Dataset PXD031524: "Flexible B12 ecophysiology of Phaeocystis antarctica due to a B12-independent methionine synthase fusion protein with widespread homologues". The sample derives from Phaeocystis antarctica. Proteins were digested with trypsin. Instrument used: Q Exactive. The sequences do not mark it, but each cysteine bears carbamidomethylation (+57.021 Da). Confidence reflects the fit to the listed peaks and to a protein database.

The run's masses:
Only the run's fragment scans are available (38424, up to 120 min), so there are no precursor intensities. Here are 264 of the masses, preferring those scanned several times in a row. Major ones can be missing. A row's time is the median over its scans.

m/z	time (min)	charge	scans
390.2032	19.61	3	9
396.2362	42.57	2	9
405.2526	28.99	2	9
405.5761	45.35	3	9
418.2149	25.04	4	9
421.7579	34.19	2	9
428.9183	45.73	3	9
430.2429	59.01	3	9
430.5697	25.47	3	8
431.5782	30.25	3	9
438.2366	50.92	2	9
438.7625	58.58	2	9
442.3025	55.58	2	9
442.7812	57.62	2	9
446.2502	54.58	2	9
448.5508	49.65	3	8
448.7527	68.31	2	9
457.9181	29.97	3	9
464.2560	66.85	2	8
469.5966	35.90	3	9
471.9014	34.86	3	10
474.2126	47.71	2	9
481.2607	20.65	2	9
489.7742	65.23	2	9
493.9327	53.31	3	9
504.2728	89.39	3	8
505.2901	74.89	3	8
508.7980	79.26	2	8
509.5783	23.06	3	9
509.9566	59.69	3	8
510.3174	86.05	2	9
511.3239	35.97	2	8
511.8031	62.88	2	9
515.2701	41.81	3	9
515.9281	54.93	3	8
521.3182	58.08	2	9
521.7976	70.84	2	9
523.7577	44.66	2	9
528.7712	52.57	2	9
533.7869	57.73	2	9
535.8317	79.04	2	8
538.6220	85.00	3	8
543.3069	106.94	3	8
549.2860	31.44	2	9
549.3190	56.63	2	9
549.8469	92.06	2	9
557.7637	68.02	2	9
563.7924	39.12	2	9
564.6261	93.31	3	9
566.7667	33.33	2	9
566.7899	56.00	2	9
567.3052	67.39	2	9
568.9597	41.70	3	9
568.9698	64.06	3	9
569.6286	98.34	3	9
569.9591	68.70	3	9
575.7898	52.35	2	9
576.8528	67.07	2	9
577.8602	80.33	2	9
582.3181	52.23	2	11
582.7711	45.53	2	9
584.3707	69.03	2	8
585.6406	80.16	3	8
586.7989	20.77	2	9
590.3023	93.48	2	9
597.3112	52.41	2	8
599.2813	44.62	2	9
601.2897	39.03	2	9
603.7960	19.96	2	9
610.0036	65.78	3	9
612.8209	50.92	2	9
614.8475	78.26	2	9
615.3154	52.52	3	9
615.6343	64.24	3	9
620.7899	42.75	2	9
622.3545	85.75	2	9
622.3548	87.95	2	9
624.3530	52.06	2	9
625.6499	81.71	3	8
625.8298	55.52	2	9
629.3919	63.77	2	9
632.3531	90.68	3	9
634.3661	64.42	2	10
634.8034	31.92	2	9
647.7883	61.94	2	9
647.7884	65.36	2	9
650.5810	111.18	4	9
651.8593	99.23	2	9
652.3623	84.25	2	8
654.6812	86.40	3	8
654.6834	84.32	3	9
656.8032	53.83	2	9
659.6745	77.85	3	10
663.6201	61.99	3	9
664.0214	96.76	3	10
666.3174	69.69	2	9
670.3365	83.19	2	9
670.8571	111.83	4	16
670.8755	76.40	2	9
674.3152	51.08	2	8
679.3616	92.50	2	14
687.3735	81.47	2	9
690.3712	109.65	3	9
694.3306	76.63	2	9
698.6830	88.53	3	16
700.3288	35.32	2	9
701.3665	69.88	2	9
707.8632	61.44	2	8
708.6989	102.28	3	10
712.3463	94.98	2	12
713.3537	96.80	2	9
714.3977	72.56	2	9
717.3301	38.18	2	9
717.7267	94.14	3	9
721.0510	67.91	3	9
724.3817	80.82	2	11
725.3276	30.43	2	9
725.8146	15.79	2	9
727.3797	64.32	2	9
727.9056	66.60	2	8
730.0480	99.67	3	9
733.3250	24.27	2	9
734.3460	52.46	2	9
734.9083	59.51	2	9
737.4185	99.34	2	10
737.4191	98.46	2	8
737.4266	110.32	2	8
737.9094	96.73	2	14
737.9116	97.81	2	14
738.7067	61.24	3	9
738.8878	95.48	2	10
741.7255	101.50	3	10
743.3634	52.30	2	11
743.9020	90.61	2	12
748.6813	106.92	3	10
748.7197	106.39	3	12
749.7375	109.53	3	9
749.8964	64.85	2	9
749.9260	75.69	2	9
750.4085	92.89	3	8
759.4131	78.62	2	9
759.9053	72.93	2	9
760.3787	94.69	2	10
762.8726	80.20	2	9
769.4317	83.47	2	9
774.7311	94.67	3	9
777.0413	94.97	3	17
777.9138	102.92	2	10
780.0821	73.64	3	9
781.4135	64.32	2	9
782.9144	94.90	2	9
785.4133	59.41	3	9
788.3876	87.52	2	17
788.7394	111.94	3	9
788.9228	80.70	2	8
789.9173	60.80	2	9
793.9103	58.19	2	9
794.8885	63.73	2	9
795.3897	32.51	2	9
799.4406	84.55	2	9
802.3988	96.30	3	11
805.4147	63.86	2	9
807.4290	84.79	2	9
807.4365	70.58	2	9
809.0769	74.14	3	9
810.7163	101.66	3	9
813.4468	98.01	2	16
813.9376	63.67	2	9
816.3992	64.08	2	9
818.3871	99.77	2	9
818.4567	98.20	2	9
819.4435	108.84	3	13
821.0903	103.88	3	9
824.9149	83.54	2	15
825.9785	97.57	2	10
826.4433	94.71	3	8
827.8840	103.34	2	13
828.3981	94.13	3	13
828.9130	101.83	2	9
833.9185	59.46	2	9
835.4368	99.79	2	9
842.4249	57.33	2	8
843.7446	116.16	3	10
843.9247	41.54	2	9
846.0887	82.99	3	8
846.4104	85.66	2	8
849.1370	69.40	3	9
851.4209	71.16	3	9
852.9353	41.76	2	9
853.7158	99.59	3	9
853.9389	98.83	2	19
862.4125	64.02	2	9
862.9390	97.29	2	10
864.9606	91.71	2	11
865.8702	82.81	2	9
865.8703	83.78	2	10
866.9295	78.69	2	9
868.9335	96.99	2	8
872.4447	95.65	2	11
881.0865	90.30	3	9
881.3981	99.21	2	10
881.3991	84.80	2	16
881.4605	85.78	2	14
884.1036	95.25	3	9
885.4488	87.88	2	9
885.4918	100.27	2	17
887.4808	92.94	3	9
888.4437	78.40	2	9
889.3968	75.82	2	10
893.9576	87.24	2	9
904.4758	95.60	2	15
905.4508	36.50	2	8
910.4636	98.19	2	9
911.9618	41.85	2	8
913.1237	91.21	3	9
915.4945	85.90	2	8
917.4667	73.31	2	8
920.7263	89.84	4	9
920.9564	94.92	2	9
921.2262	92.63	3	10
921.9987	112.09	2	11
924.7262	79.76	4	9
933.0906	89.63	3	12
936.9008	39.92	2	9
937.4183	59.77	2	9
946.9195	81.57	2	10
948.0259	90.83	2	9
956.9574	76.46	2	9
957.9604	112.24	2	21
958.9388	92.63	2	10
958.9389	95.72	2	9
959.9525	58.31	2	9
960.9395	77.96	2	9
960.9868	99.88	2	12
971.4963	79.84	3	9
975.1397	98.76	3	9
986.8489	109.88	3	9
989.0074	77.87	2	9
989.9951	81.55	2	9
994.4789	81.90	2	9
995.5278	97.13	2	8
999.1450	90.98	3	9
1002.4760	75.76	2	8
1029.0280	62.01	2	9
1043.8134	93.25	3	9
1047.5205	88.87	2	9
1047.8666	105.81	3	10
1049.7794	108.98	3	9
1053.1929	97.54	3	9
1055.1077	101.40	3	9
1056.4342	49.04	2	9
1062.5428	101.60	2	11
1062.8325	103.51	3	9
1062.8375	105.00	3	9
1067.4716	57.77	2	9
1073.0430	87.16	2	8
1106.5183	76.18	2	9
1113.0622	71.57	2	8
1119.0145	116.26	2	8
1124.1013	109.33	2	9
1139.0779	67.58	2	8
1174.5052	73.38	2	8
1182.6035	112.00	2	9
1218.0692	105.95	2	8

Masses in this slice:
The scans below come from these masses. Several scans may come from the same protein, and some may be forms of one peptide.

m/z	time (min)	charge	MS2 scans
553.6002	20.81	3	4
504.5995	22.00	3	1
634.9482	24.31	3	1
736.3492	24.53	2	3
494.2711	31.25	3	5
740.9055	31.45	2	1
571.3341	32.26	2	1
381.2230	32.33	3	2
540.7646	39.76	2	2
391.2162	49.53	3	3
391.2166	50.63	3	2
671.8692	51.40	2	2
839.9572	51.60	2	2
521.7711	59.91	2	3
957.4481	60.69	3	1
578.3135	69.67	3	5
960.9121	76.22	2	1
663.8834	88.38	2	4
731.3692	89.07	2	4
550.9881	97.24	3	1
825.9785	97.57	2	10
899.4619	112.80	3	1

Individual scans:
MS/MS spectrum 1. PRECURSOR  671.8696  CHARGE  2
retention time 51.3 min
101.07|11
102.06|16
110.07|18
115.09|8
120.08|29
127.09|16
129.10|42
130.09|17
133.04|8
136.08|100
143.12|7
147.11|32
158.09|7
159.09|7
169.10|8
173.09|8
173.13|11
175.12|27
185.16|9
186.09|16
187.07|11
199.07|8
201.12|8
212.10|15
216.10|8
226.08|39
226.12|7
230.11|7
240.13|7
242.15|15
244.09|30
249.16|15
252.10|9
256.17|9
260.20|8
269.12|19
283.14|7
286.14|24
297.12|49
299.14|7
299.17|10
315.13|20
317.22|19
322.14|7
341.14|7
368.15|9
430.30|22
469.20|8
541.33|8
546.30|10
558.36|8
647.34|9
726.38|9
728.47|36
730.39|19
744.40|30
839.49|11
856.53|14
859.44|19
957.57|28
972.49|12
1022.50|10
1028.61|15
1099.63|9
Proposed peptides: {"ENAATQGLQLGLK": "almost certain, 99%"}
Protein: PDZ domain-containing protein (PANT1444_LOCUS1333, A0A7S0H6K3)
Assigned peaks: [(101.07, "imm(Q)"), (102.06, "a1"), (129.10, "y1-18"), (130.09, "y1-17"), (147.11, "y1"), (216.10, "a2"), (226.08, "b2-18"), (244.09, "b2"), (260.20, "y2"), (297.12, "b3-18"), (299.17, "int. QGL"), (315.13, "b3"), (317.22, "y3"), (368.15, "b4-18"), (430.30, "y4"), (469.20, "b5-18"), (541.33, "y5-17"), (558.36, "y5"), (728.47, "y7"), (839.49, "y8-17"), (856.53, "y8"), (957.57, "y9"), (1028.61, "y10"), (1099.63, "y11")]

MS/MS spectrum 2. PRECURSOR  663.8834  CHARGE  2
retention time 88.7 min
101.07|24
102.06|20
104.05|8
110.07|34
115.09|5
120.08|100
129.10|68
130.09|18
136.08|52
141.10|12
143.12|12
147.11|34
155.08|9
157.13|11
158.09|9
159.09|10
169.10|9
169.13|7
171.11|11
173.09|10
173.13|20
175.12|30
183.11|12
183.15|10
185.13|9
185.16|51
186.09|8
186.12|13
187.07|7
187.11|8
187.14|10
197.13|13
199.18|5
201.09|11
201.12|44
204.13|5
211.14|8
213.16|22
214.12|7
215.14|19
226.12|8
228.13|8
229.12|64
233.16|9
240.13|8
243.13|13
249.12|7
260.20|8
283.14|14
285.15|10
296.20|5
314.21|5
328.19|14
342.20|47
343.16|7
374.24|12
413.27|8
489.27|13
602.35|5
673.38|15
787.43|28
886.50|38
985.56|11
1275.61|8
Proposed peptides: {"LDLVVNALDNIK": "almost certain, 99%"}
Protein: E1 ubiquitin-activating enzyme (PANT1444_LOCUS20518, A0A7S0I4P3)
Assigned peaks: [(129.10, "y1-18"), (130.09, "y1-17"), (147.11, "y1"), (201.12, "a2"), (229.12, "b2"), (260.20, "y2"), (285.15, "int. VNA"), (314.21, "a3"), (328.19, "int. DLV"), (342.20, "b3"), (374.24, "y3"), (489.27, "y4"), (602.35, "y5"), (673.38, "y6"), (787.43, "y7"), (886.50, "y8"), (985.56, "y9")]

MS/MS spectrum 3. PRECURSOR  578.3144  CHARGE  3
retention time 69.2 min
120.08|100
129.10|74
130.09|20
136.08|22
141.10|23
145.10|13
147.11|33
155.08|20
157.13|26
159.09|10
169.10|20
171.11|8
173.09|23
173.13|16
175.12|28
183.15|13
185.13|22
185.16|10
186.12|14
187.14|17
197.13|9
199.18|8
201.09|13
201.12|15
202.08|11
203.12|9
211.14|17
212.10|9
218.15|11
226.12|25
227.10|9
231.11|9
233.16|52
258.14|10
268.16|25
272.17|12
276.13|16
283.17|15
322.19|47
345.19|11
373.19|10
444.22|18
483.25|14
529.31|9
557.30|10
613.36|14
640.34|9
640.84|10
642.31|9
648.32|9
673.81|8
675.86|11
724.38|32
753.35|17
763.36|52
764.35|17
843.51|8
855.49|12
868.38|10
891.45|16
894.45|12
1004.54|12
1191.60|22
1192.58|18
Proposed peptides: {"ATLPAGFALKPNEFEK": "almost certain, 99%"}
Protein: E1 ubiquitin-activating enzyme (PANT1444_LOCUS20518, A0A7S0I4P3)
Assigned peaks: [(120.08, "imm(F)"), (129.10, "y1-18"), (130.09, "y1-17"), (145.10, "a2"), (147.11, "y1"), (155.08, "b2-18"), (173.09, "b2"), (226.12, "int. PAG"), (258.14, "y2-18"), (268.16, "b3-18"), (373.19, "int. PAGF"), (444.22, "int. PAGFA"), (557.30, "int. PAGFAL"), (640.34, "y11(2+)"), (640.84, "y11(2+) isotope"), (675.86, "y12(2+)"), (724.38, "y13(2+)"), (763.36, "y6"), (891.45, "y7"), (1004.54, "y8")]

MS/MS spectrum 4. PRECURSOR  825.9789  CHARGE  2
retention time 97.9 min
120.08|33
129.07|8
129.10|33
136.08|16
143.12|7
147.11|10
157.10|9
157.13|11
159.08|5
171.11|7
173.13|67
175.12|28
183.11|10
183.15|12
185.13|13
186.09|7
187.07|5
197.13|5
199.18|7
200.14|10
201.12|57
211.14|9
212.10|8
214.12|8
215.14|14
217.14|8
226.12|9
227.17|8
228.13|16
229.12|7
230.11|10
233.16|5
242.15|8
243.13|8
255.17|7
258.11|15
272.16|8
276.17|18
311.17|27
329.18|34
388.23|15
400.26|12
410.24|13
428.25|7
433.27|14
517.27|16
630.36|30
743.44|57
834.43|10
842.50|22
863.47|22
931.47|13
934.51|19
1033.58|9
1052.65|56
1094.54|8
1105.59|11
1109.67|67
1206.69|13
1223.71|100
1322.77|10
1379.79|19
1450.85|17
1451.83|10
Proposed peptides: {"TVAGVNGPLVILENVR": "almost certain, 99%"}
Protein: ATPase F1/V1/A1 complex alpha/beta subunit N-terminal domain-containing protein (PANT1444_LOCUS3518, A0A7S0HCX8)
Assigned peaks: [(129.07, "int. AG"), (129.10, "int. GV-28"), (143.12, "int. VA-28"), (157.10, "int. GV"), (171.11, "int. VA"), (173.13, "a2"), (175.12, "y1"), (183.11, "b2-18"), (183.15, "int. PL-28"), (199.18, "int. IL-28"), (201.12, "b2"), (211.14, "int. PL"), (214.12, "int. VN"), (215.14, "int. LE-28"), (227.17, "int. IL"), (228.13, "int. VAG"), (243.13, "int. LE"), (272.16, "b3"), (311.17, "b4-18"), (329.18, "b4"), (388.23, "y3"), (400.26, "a5"), (410.24, "b5-18"), (428.25, "b5"), (517.27, "y4"), (630.36, "y5"), (743.44, "y6"), (842.50, "y7"), (1052.65, "y9"), (1109.67, "y10"), (1206.69, "y11-17"), (1223.71, "y11"), (1322.77, "y12"), (1379.79, "y13"), (1450.85, "y14")]

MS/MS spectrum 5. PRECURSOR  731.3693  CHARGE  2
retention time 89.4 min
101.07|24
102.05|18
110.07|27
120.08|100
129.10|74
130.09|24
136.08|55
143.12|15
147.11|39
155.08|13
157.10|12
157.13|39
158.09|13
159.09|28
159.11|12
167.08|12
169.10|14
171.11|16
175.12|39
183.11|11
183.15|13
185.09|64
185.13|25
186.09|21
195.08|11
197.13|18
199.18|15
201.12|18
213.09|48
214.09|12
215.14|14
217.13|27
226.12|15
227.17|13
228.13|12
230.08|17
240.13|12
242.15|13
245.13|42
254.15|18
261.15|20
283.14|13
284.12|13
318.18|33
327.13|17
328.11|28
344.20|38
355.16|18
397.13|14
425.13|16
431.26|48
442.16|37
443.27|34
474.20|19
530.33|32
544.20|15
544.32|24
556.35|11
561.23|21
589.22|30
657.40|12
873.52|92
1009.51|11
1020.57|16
Proposed peptides: {"DPDNFPFVVLGNK": "almost certain, 99%"}
Protein: Uncharacterized protein (PANT1444_LOCUS6977, A0A7S0EE79)
Assigned peaks: [(120.08, "imm(F)"), (129.10, "y1-18"), (130.09, "y1-17"), (147.11, "y1"), (185.09, "a2"), (195.08, "b2-18"), (213.09, "b2"), (261.15, "y2"), (318.18, "y3"), (327.13, "int. PDN"), (328.11, "b3"), (344.20, "int. PFV"), (425.13, "b4-17"), (431.26, "y4"), (442.16, "b4"), (443.27, "int. PFVV"), (474.20, "int. PDNF"), (530.33, "y5"), (556.35, "int. PFVVL"), (561.23, "a5"), (589.22, "b5"), (873.52, "y8")]

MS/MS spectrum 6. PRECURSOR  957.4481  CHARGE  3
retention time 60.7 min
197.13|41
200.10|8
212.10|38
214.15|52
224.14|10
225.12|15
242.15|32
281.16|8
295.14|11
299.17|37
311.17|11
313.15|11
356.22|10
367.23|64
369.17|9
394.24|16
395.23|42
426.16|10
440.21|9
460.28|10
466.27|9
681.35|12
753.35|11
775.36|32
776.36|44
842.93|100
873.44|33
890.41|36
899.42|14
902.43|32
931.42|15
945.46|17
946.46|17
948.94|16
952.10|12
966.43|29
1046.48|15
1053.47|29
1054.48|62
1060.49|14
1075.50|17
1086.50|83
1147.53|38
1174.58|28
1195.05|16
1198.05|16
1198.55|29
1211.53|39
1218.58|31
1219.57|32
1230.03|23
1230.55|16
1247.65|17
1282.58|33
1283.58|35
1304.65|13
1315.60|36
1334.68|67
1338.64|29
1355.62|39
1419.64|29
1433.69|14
Proposed peptides: {"QLGLASEPNVGDNGVHASASPFEAM[Oxidation]AER": "highly likely, 90%"}
Protein: Nucleoside-diphosphate kinase (PANT1444_LOCUS7140, A0A7S0EGH4)
Assigned peaks: [(214.15, "a2"), (224.14, "b2-18"), (225.12, "b2-17"), (242.15, "b2"), (281.16, "b3-18"), (299.17, "b3"), (311.17, "int. PNV"), (394.24, "b4-18"), (395.23, "b4-17"), (440.21, "int. EPNV"), (466.27, "b5-17"), (681.35, "b7-18"), (902.43, "y8-64"), (931.42, "y18(2+)"), (966.43, "y8"), (1053.47, "y9"), (1086.50, "y21(2+)"), (1147.53, "y11-64"), (1198.05, "y24-64(2+)"), (1198.55, "y24-64(2+) isotope"), (1211.53, "y11"), (1230.03, "y24(2+)"), (1282.58, "y12"), (1283.58, "y12 isotope"), (1355.62, "y13-64"), (1419.64, "y13"), (1433.69, "b15-18")]

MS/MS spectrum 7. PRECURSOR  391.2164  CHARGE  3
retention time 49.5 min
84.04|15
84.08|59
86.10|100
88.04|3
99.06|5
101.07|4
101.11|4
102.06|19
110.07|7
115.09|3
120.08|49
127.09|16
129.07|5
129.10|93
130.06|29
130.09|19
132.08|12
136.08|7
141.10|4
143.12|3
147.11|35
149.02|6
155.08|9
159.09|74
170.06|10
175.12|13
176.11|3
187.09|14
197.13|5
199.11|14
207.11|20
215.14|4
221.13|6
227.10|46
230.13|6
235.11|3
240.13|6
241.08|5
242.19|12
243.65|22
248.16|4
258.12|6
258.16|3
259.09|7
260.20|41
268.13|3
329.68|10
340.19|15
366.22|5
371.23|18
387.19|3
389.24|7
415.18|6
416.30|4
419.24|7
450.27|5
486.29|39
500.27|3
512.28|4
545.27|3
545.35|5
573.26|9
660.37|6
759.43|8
Proposed peptides: {"GPAWVDELRK as its M+1 isotope": "more likely than not, 70%"}
Protein: E1 ubiquitin-activating enzyme (PANT1444_LOCUS20518, A0A7S0I4P3), if the peptide is right
Assigned peaks: [(84.04, "imm(E-18)"), (84.08, "imm(K-17)"), (86.10, "imm(L/I)"), (88.04, "imm(D)"), (101.11, "imm(K)"), (102.06, "imm(E)"), (127.09, "a2"), (129.10, "y1-18"), (130.09, "y1-17"), (147.11, "y1"), (155.08, "b2"), (159.09, "imm(W)"), (416.30, "y3"), (660.37, "y5"), (759.43, "y6")]

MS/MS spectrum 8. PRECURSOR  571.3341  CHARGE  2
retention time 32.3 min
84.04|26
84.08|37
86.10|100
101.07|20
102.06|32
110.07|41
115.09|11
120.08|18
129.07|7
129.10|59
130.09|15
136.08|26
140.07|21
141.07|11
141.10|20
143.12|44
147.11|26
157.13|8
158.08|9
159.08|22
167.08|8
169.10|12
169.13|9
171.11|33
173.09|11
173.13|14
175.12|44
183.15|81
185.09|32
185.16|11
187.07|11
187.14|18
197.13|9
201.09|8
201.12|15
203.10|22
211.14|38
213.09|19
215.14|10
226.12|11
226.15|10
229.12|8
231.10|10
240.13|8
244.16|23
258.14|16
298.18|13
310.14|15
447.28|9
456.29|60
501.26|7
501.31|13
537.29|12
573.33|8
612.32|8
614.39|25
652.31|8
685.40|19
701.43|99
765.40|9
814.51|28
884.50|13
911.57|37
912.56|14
Proposed peptides: {"ETPLSLTRPK": "almost certain, 99%"}
Protein: Chromo domain-containing protein (PANT1444_LOCUS3348, A0A7S0HF41)
Assigned peaks: [(84.04, "imm(E-18)"), (84.08, "imm(K-17)"), (86.10, "imm(L/I)"), (102.06, "a1"), (129.10, "y1-18"), (130.09, "y1-17"), (147.11, "y1"), (203.10, "a2"), (213.09, "b2-18"), (226.15, "y2-18"), (231.10, "b2"), (244.16, "y2"), (298.18, "int. PLS"), (310.14, "b3-18"), (447.28, "y8-18(2+)"), (456.29, "y8(2+)"), (501.31, "y4"), (701.43, "y6"), (814.51, "y7"), (911.57, "y8")]

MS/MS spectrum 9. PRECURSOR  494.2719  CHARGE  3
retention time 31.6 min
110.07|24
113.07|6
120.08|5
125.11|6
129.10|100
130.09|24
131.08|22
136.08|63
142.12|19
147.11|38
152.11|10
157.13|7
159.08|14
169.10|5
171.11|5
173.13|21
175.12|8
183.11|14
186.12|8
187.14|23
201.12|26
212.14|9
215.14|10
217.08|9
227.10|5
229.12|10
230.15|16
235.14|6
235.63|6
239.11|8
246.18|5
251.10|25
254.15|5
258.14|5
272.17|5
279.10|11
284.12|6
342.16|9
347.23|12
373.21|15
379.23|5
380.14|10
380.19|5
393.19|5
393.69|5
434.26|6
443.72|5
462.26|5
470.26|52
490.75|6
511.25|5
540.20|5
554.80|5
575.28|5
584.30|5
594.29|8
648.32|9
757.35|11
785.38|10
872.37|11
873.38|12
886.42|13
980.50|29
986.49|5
Proposed peptides: {"ASLTKPADLNPPEK": "almost certain, 99%"}
Protein: Nucleoside-diphosphate kinase (PANT1444_LOCUS7140, A0A7S0EGH4)
Assigned peaks: [(129.10, "y1-18"), (130.09, "y1-17"), (131.08, "a2"), (147.11, "y1"), (159.08, "b2"), (235.63, "y4(2+)"), (254.15, "b3-18"), (258.14, "y2-18"), (284.12, "int. PAD"), (373.21, "b4"), (470.26, "y4"), (490.75, "y9(2+)"), (511.25, "int. PADLN"), (554.80, "b11(2+)"), (584.30, "y5"), (980.50, "y9")]

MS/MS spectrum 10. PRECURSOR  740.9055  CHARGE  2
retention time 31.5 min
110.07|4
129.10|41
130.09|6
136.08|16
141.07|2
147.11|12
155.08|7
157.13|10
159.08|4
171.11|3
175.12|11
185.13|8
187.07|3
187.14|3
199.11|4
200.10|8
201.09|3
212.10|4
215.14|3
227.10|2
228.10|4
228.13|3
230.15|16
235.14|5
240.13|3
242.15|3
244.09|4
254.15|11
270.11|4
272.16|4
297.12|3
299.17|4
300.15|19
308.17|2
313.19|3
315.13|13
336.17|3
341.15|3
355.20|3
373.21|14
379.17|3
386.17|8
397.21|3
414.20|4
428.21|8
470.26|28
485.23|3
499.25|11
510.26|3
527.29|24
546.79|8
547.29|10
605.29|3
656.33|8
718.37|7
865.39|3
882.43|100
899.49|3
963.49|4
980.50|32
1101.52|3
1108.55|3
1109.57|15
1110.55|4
The same neutral mass as scan 9, in a different charge state and at about the same time. The peaks in common include scan 9's b2, b4, y1, y4 and y9.
Proposed peptides: {"ASLTKPADLNPPEK": "highly likely, 90%"}
Protein: Nucleoside-diphosphate kinase (PANT1444_LOCUS7140, A0A7S0EGH4)
Assigned peaks: [(129.10, "y1-18"), (130.09, "y1-17"), (141.07, "b2-18"), (147.11, "y1"), (159.08, "b2"), (254.15, "b3-18"), (272.16, "b3"), (300.15, "int. ADL"), (355.20, "b4-18"), (373.21, "b4"), (397.21, "int. PADL"), (414.20, "int. ADLN"), (470.26, "y4"), (980.50, "y9")]

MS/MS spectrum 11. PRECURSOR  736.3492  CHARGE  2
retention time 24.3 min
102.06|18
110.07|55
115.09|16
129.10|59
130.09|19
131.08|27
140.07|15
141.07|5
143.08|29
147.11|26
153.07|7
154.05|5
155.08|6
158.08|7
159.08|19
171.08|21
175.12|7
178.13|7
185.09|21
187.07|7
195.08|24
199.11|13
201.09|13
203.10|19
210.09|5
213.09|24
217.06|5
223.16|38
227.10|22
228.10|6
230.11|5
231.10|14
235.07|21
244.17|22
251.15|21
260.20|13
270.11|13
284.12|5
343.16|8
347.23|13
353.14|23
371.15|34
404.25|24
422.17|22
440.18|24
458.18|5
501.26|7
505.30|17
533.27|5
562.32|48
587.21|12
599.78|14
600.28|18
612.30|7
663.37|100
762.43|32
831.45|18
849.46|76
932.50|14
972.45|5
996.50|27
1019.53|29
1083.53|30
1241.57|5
Proposed peptides: {"ETGTSM[Oxidation]SVTGTGSLK": "almost certain, 99%"}
Protein: HMG box domain-containing protein (PANT1444_LOCUS6979, A0A7S0EED3)
Assigned peaks: [(102.06, "a1"), (129.10, "y1-18"), (130.09, "y1-17"), (131.08, "int. TG-28"), (141.07, "int. TG-18"), (147.11, "y1"), (159.08, "int. TG"), (203.10, "a2"), (213.09, "b2-18"), (217.06, "int. SM[Oxidation]-18"), (231.10, "b2"), (235.07, "int. SM[Oxidation]"), (260.20, "y2"), (270.11, "b3-18"), (347.23, "y3"), (371.15, "b4-18"), (404.25, "y4"), (458.18, "b5-18"), (505.30, "y5"), (562.32, "y6"), (612.30, "y13-18(2+)"), (663.37, "y7"), (762.43, "y8"), (831.45, "y9-18"), (849.46, "y9"), (932.50, "y10-64"), (996.50, "y10"), (1019.53, "y11-64"), (1083.53, "y11")]

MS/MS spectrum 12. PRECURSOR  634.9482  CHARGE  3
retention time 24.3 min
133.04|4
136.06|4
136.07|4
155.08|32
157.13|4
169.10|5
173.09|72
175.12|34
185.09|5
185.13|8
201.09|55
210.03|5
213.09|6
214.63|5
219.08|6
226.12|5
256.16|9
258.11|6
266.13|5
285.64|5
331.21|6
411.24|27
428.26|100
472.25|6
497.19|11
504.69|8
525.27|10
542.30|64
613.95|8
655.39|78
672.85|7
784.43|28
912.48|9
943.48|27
Proposed peptides: {"AEACHQM[Oxidation]M[Oxidation]QELNPGVR": "almost certain, 99%"}
Protein: E1 ubiquitin-activating enzyme (PANT1444_LOCUS20518, A0A7S0I4P3)
Assigned peaks: [(133.04, "imm(C(cam))"), (155.08, "int. PG"), (173.09, "a2"), (175.12, "y1"), (201.09, "b2"), (214.63, "y4(2+)"), (258.11, "int. QE"), (266.13, "int. HQ"), (331.21, "y3"), (411.24, "y4-17"), (428.26, "y4"), (525.27, "y5-17"), (542.30, "y5"), (655.39, "y6"), (784.43, "y7"), (912.48, "y8")]

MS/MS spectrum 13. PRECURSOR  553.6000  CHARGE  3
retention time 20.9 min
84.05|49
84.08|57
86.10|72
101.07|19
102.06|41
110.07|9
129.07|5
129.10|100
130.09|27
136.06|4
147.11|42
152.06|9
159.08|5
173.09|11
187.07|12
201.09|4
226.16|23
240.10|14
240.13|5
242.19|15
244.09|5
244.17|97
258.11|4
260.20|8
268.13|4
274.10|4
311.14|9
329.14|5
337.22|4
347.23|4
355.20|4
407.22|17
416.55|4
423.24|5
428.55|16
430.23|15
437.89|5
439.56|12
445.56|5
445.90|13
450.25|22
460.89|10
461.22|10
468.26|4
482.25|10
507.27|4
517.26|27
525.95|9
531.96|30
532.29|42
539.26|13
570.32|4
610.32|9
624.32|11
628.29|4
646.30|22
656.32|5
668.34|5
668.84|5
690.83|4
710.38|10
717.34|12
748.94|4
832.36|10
Proposed peptides: {"IKEQAEQDAESGEPK": "almost certain, 99%"}
Protein: Uncharacterized protein (PANT1444_LOCUS14244, A0A7S0EXL1)
Assigned peaks: [(84.05, "imm(E-18)"), (84.08, "imm(K-17)"), (86.10, "imm(L/I)"), (101.07, "imm(Q)"), (102.06, "imm(E)"), (129.10, "y1-18"), (130.09, "y1-17"), (147.11, "y1"), (226.16, "y2-18"), (242.19, "b2"), (244.17, "y2"), (274.10, "int. ESG"), (311.14, "int. EQA-18"), (329.14, "int. EQA"), (355.20, "y3-18"), (430.23, "y4"), (517.26, "y5"), (570.32, "b5"), (628.29, "y6-18"), (646.30, "y6"), (717.34, "y7"), (832.36, "y8")]

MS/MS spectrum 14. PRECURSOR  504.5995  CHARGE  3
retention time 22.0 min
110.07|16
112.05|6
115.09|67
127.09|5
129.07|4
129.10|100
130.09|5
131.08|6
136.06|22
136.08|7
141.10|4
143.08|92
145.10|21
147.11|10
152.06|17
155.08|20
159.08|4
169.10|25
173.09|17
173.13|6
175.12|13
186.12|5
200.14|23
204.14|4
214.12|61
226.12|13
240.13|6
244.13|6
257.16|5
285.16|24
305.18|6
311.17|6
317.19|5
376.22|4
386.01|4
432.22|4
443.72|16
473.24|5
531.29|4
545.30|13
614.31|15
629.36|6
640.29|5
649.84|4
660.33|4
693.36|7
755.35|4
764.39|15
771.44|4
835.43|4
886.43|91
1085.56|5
Proposed peptides: {"AAAAAAAKPEDEQIR": "almost certain, 99%"}
Protein: E1 ubiquitin-activating enzyme (PANT1444_LOCUS20518, A0A7S0I4P3)
Assigned peaks: [(115.09, "a2"), (143.08, "b2"), (175.12, "y1"), (186.12, "a3"), (200.14, "int. AK"), (214.12, "b3"), (257.16, "a4"), (285.16, "b4"), (443.72, "y7(2+)"), (545.30, "y4"), (614.31, "y11(2+)"), (649.84, "y12(2+)"), (660.33, "y5"), (835.43, "b10-17"), (886.43, "y7"), (1085.56, "y9")]

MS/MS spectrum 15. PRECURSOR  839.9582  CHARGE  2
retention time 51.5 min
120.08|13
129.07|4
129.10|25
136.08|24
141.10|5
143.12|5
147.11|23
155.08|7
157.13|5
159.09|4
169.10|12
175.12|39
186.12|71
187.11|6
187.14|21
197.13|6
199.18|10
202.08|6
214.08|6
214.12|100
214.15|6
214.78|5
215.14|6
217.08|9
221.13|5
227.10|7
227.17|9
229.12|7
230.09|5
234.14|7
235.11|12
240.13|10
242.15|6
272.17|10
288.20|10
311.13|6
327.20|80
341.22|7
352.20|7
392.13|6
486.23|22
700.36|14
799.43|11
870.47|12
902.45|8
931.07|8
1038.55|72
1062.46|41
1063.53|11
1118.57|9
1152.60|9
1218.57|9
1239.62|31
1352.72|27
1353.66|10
Proposed peptides: {"NVILSNPAAVTLHDSK": "almost certain, 99%"}
Protein: E1 ubiquitin-activating enzyme (PANT1444_LOCUS20518, A0A7S0I4P3)
Assigned peaks: [(129.10, "y1-18"), (141.10, "int. PA-28"), (147.11, "y1"), (169.10, "int. PA"), (186.12, "a2"), (187.14, "int. TL-28"), (197.13, "int. TL-18"), (199.18, "int. IL-28"), (202.08, "int. SN"), (214.12, "b2"), (215.14, "int. TL"), (227.17, "int. IL"), (234.14, "y2"), (240.13, "int. PAA"), (242.15, "int. AAV"), (327.20, "b3"), (352.20, "int. TLH"), (486.23, "y4"), (700.36, "y6"), (799.43, "y7"), (870.47, "y8"), (1038.55, "y10"), (1152.60, "y11"), (1239.62, "y12"), (1352.72, "y13")]

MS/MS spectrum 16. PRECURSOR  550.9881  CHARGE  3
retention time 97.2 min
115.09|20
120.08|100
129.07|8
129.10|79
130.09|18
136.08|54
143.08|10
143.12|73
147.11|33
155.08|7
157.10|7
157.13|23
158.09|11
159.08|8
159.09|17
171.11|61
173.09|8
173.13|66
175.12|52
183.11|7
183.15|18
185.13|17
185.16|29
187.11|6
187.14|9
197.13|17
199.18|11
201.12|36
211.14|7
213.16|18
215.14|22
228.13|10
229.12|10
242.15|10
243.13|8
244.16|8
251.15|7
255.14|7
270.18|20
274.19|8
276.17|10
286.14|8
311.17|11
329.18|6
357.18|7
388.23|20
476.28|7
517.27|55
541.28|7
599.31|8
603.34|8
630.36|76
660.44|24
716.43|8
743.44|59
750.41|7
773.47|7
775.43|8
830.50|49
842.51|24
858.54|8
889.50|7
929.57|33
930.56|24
Same neutral mass as scan 4, at another charge. Shared peaks include scan 4's b2, b4, y1, y3, y4, y5, y6 and y7.
Proposed peptides: {"TVAGVNGPLVILENVR": "almost certain, 99%"}
Protein: ATPase F1/V1/A1 complex alpha/beta subunit N-terminal domain-containing protein (PANT1444_LOCUS3518, A0A7S0HCX8)
Assigned peaks: [(158.09, "y1-17"), (173.13, "a2"), (175.12, "y1"), (183.11, "b2-18"), (201.12, "b2"), (228.13, "int. VAG"), (244.16, "a3"), (274.19, "y2"), (311.17, "b4-18"), (329.18, "b4"), (357.18, "int. LEN"), (388.23, "y3"), (517.27, "y4"), (599.31, "b7"), (630.36, "y5"), (743.44, "y6"), (842.51, "y7")]

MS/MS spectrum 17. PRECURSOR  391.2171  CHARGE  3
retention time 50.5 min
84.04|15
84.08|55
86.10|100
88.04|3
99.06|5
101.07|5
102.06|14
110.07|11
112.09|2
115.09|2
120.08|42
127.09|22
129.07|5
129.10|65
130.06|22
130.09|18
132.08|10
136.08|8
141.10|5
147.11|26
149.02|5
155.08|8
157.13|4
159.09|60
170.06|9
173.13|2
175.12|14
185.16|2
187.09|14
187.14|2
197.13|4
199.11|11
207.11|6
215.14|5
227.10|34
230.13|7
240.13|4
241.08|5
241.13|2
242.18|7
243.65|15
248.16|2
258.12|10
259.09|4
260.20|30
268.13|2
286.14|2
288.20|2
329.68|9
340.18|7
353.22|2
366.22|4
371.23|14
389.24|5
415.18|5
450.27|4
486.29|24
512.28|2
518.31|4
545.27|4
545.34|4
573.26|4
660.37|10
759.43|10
Proposed peptides: {"GPAWVDELRK as its M+1 isotope": "about even, 55%", "SANISRGPIEK": "less likely, 5%"}
Another sequence also explains some of the peaks.
Protein: E1 ubiquitin-activating enzyme (PANT1444_LOCUS20518, A0A7S0I4P3), if the peptide is right
Assigned peaks, assuming the first: [(84.04, "imm(E-18)"), (84.08, "imm(K-17)"), (86.10, "imm(L/I)"), (88.04, "imm(D)"), (102.06, "imm(E)"), (112.09, "imm(R-17)"), (127.09, "a2"), (129.10, "y1-18"), (130.09, "y1-17"), (147.11, "y1"), (155.08, "b2"), (159.09, "imm(W)"), (545.34, "y4"), (660.37, "y5"), (759.43, "y6")]

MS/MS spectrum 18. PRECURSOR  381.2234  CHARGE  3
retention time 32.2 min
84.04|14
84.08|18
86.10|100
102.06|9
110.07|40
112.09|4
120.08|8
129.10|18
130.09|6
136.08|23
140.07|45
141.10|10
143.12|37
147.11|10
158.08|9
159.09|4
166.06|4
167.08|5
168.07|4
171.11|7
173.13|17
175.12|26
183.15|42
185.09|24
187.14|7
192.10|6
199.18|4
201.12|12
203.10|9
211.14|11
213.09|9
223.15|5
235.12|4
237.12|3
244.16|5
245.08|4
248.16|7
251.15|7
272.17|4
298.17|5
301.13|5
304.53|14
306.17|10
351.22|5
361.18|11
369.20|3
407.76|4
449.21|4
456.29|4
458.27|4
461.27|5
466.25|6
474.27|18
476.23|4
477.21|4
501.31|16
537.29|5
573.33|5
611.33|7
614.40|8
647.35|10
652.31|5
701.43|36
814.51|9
Same neutral mass as scan 8, at another charge and at about the same time. The peaks in common include that scan's y1, y2, y4, y6, y7 and y8(2+).
Proposed peptides: {"ETPLSLTRPK": "almost certain, 99%"}
Protein: Chromo domain-containing protein (PANT1444_LOCUS3348, A0A7S0HF41)
Assigned peaks: [(84.04, "imm(E-18)"), (84.08, "imm(K-17)"), (86.10, "imm(L/I)"), (102.06, "a1"), (112.09, "imm(R-17)"), (129.10, "y1-18"), (130.09, "y1-17"), (147.11, "y1"), (203.10, "a2"), (213.09, "b2-18"), (244.16, "y2"), (272.17, "y7(3+)"), (298.17, "int. PLS"), (304.53, "y8(3+)"), (351.22, "y6(2+)"), (407.76, "y7(2+)"), (456.29, "y8(2+)"), (458.27, "int. SLTR"), (501.31, "y4"), (614.40, "y5"), (701.43, "y6"), (814.51, "y7")]

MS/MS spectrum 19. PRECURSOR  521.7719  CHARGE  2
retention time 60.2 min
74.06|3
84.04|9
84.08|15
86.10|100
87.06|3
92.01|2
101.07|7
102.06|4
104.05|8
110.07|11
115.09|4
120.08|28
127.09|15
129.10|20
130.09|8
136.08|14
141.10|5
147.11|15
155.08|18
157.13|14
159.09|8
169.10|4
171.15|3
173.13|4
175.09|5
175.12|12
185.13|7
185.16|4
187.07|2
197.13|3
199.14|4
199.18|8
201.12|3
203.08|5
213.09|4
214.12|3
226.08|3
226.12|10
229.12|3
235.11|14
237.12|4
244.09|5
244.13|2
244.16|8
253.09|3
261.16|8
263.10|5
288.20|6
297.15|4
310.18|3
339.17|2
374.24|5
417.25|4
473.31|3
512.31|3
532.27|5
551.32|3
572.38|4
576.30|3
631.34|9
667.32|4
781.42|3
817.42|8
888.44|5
Proposed peptides: {"GPAWVDELR": "highly likely, 90%"}
Protein: E1 ubiquitin-activating enzyme (PANT1444_LOCUS20518, A0A7S0I4P3)
Assigned peaks: [(84.04, "imm(E-18)"), (86.10, "imm(L/I)"), (102.06, "imm(E)"), (127.09, "a2"), (155.08, "b2"), (159.09, "imm(W)"), (175.12, "y1"), (226.12, "b3"), (288.20, "y2"), (417.25, "y3"), (532.27, "y4"), (631.34, "y5"), (817.42, "y6")]

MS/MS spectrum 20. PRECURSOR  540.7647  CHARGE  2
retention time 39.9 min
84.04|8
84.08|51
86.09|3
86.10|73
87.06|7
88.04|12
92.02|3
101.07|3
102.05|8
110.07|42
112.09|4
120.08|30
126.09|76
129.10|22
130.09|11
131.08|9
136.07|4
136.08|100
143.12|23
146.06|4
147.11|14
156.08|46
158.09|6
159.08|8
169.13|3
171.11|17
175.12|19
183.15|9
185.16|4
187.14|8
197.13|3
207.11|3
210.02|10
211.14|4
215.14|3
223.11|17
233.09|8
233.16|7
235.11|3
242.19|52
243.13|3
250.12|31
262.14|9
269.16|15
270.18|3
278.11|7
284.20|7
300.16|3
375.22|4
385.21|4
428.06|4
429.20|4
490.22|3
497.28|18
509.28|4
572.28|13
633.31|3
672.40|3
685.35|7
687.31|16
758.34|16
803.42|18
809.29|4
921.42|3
Proposed peptides: {"NYGIEEIDK": "almost certain, 99%"}
Protein: E1 ubiquitin-activating enzyme (PANT1444_LOCUS20518, A0A7S0I4P3)
Assigned peaks: [(84.04, "imm(E-18)"), (84.08, "imm(K-17)"), (86.10, "imm(L/I)"), (87.06, "a1"), (88.04, "imm(D)"), (102.05, "imm(E)"), (129.10, "y1-18"), (130.09, "y1-17"), (136.08, "imm(Y)"), (147.11, "y1"), (250.12, "a2"), (262.14, "y2"), (278.11, "b2"), (300.16, "int. GIE"), (375.22, "y3"), (429.20, "int. GIEE"), (633.31, "y5"), (803.42, "y7")]

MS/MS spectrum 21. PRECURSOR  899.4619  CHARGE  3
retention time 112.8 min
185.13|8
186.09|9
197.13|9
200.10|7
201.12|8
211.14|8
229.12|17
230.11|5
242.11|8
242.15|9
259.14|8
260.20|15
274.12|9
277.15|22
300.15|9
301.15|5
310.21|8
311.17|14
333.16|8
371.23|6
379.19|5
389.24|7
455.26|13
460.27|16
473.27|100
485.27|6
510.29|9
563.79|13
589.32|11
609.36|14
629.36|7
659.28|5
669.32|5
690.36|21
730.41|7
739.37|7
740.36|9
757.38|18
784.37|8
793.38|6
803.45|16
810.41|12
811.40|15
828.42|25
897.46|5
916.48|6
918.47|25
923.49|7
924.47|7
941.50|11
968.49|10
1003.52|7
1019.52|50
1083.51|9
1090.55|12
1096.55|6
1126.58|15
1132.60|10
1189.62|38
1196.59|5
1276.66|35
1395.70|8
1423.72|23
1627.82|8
Proposed peptides: {"LATQASNAAIQGFFSGLTDLTEAELK": "almost certain, 99%"}
Protein: HMG box domain-containing protein (PANT1444_LOCUS6979, A0A7S0EED3)
Assigned peaks: [(185.13, "b2"), (186.09, "int. NA"), (200.10, "int. QA"), (201.12, "int. DL-28"), (229.12, "int. DL"), (230.11, "int. TQ"), (242.15, "int. IQ"), (260.20, "y2"), (301.15, "int. ATQ"), (333.16, "int. QGF"), (371.23, "y3-18"), (389.24, "y3"), (460.27, "y4"), (485.27, "b5"), (589.32, "y5"), (669.32, "b7-17"), (690.36, "y6"), (739.37, "b8-18"), (740.36, "b8-17"), (757.38, "b8"), (803.45, "y7"), (810.41, "b9-18"), (811.40, "b9-17"), (828.42, "b9"), (918.47, "y8"), (923.49, "b10-18"), (924.47, "b10-17"), (941.50, "b10"), (1019.52, "y9"), (1126.58, "b12"), (1132.60, "y10"), (1189.62, "y11"), (1276.66, "y12"), (1423.72, "y13"), (1627.82, "y15")]

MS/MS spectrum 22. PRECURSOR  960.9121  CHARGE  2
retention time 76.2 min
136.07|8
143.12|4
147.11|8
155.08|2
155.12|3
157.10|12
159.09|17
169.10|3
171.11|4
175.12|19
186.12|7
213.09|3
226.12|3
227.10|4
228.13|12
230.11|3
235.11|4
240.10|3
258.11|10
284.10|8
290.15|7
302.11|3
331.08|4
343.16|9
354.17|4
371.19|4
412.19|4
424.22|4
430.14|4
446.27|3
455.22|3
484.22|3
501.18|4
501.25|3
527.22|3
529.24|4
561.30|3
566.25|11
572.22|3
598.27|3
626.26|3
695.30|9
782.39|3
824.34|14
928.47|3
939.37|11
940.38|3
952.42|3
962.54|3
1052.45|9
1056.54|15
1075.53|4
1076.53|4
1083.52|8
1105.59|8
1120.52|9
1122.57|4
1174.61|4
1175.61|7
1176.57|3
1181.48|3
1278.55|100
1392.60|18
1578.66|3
Proposed peptides: {"GVADWNPELDEEFEDR": "almost certain, 99%"}
Protein: Matrin-type domain-containing protein (PANT1444_LOCUS19895, A0A7S0NFE3)
Assigned peaks: [(143.12, "int. VA-28"), (157.10, "b2"), (159.09, "imm(W)"), (171.11, "int. VA"), (175.12, "y1"), (227.10, "int. PE"), (228.13, "b3"), (290.15, "y2"), (302.11, "int. DW"), (343.16, "b4"), (501.25, "a5"), (527.22, "int. WNPE"), (529.24, "b5"), (566.25, "y4"), (626.26, "b6-17"), (695.30, "y5"), (824.34, "y6"), (939.37, "y7"), (1052.45, "y8"), (1278.55, "y10"), (1392.60, "y11"), (1578.66, "y12")]

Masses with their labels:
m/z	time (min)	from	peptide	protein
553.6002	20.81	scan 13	IKEQAEQDAESGEPK	Uncharacterized protein (A0A7S0EXL1)
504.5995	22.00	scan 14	AAAAAAAKPEDEQIR	E1 ubiquitin-activating enzyme (A0A7S0I4P3)
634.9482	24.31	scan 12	AEACHQM[Oxidation]M[Oxidation]QELNPGVR	E1 ubiquitin-activating enzyme (A0A7S0I4P3)
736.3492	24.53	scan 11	ETGTSM[Oxidation]SVTGTGSLK	HMG box domain-containing protein (A0A7S0EED3)
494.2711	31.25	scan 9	ASLTKPADLNPPEK	Nucleoside-diphosphate kinase (A0A7S0EGH4)
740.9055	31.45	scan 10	ASLTKPADLNPPEK	Nucleoside-diphosphate kinase (A0A7S0EGH4)
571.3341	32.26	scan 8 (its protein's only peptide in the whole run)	ETPLSLTRPK	Chromo domain-containing protein (A0A7S0HF41) (rests on one peptide)
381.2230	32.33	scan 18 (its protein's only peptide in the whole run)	ETPLSLTRPK	Chromo domain-containing protein (A0A7S0HF41) (rests on one peptide)
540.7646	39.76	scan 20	NYGIEEIDK	E1 ubiquitin-activating enzyme (A0A7S0I4P3)
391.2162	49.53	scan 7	GPAWVDELRK as its M+1 isotope (uncertain)	E1 ubiquitin-activating enzyme (A0A7S0I4P3), if the peptide is right
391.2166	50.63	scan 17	GPAWVDELRK as its M+1 isotope (uncertain)	E1 ubiquitin-activating enzyme (A0A7S0I4P3), if the peptide is right
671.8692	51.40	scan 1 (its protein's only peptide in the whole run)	ENAATQGLQLGLK	PDZ domain-containing protein (A0A7S0H6K3) (rests on one peptide)
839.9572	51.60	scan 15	NVILSNPAAVTLHDSK	E1 ubiquitin-activating enzyme (A0A7S0I4P3)
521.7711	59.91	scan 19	GPAWVDELR	E1 ubiquitin-activating enzyme (A0A7S0I4P3)
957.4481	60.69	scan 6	QLGLASEPNVGDNGVHASASPFEAM[Oxidation]AER	Nucleoside-diphosphate kinase (A0A7S0EGH4)
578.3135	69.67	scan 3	ATLPAGFALKPNEFEK	E1 ubiquitin-activating enzyme (A0A7S0I4P3)
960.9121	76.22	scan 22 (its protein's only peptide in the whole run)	GVADWNPELDEEFEDR	Matrin-type domain-containing protein (A0A7S0NFE3) (rests on one peptide)
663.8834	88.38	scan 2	LDLVVNALDNIK	E1 ubiquitin-activating enzyme (A0A7S0I4P3)
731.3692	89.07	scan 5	DPDNFPFVVLGNK	Uncharacterized protein (A0A7S0EE79)
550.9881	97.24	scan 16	TVAGVNGPLVILENVR	ATPase F1/V1/A1 complex alpha/beta subunit N-terminal domain-containing protein (A0A7S0HCX8)
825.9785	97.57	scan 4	TVAGVNGPLVILENVR	ATPase F1/V1/A1 complex alpha/beta subunit N-terminal domain-containing protein (A0A7S0HCX8)
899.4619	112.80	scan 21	LATQASNAAIQGFFSGLTDLTEAELK	HMG box domain-containing protein (A0A7S0EED3)

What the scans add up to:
- Scans 2, 3, 12, 14, 15, 19 and 20: 7 peptides of E1 ubiquitin-activating enzyme (PANT1444_LOCUS20518, A0A7S0I4P3). These scans cover residues 52-67, 90-105, 574-585, 676-684, 847-861, 872-887 and 908-916 of its 1115 residues. Scans 7 and 17 may belong here too.
- Scans 6, 9 and 10: 2 peptides of Nucleoside-diphosphate kinase (PANT1444_LOCUS7140, A0A7S0EGH4). These scans cover residues 122-149 and 283-296 of its 385 residues.
- Scans 11 and 21: 2 peptides of HMG box domain-containing protein (PANT1444_LOCUS6979, A0A7S0EED3). These scans cover residues 104-144 of its 167 residues.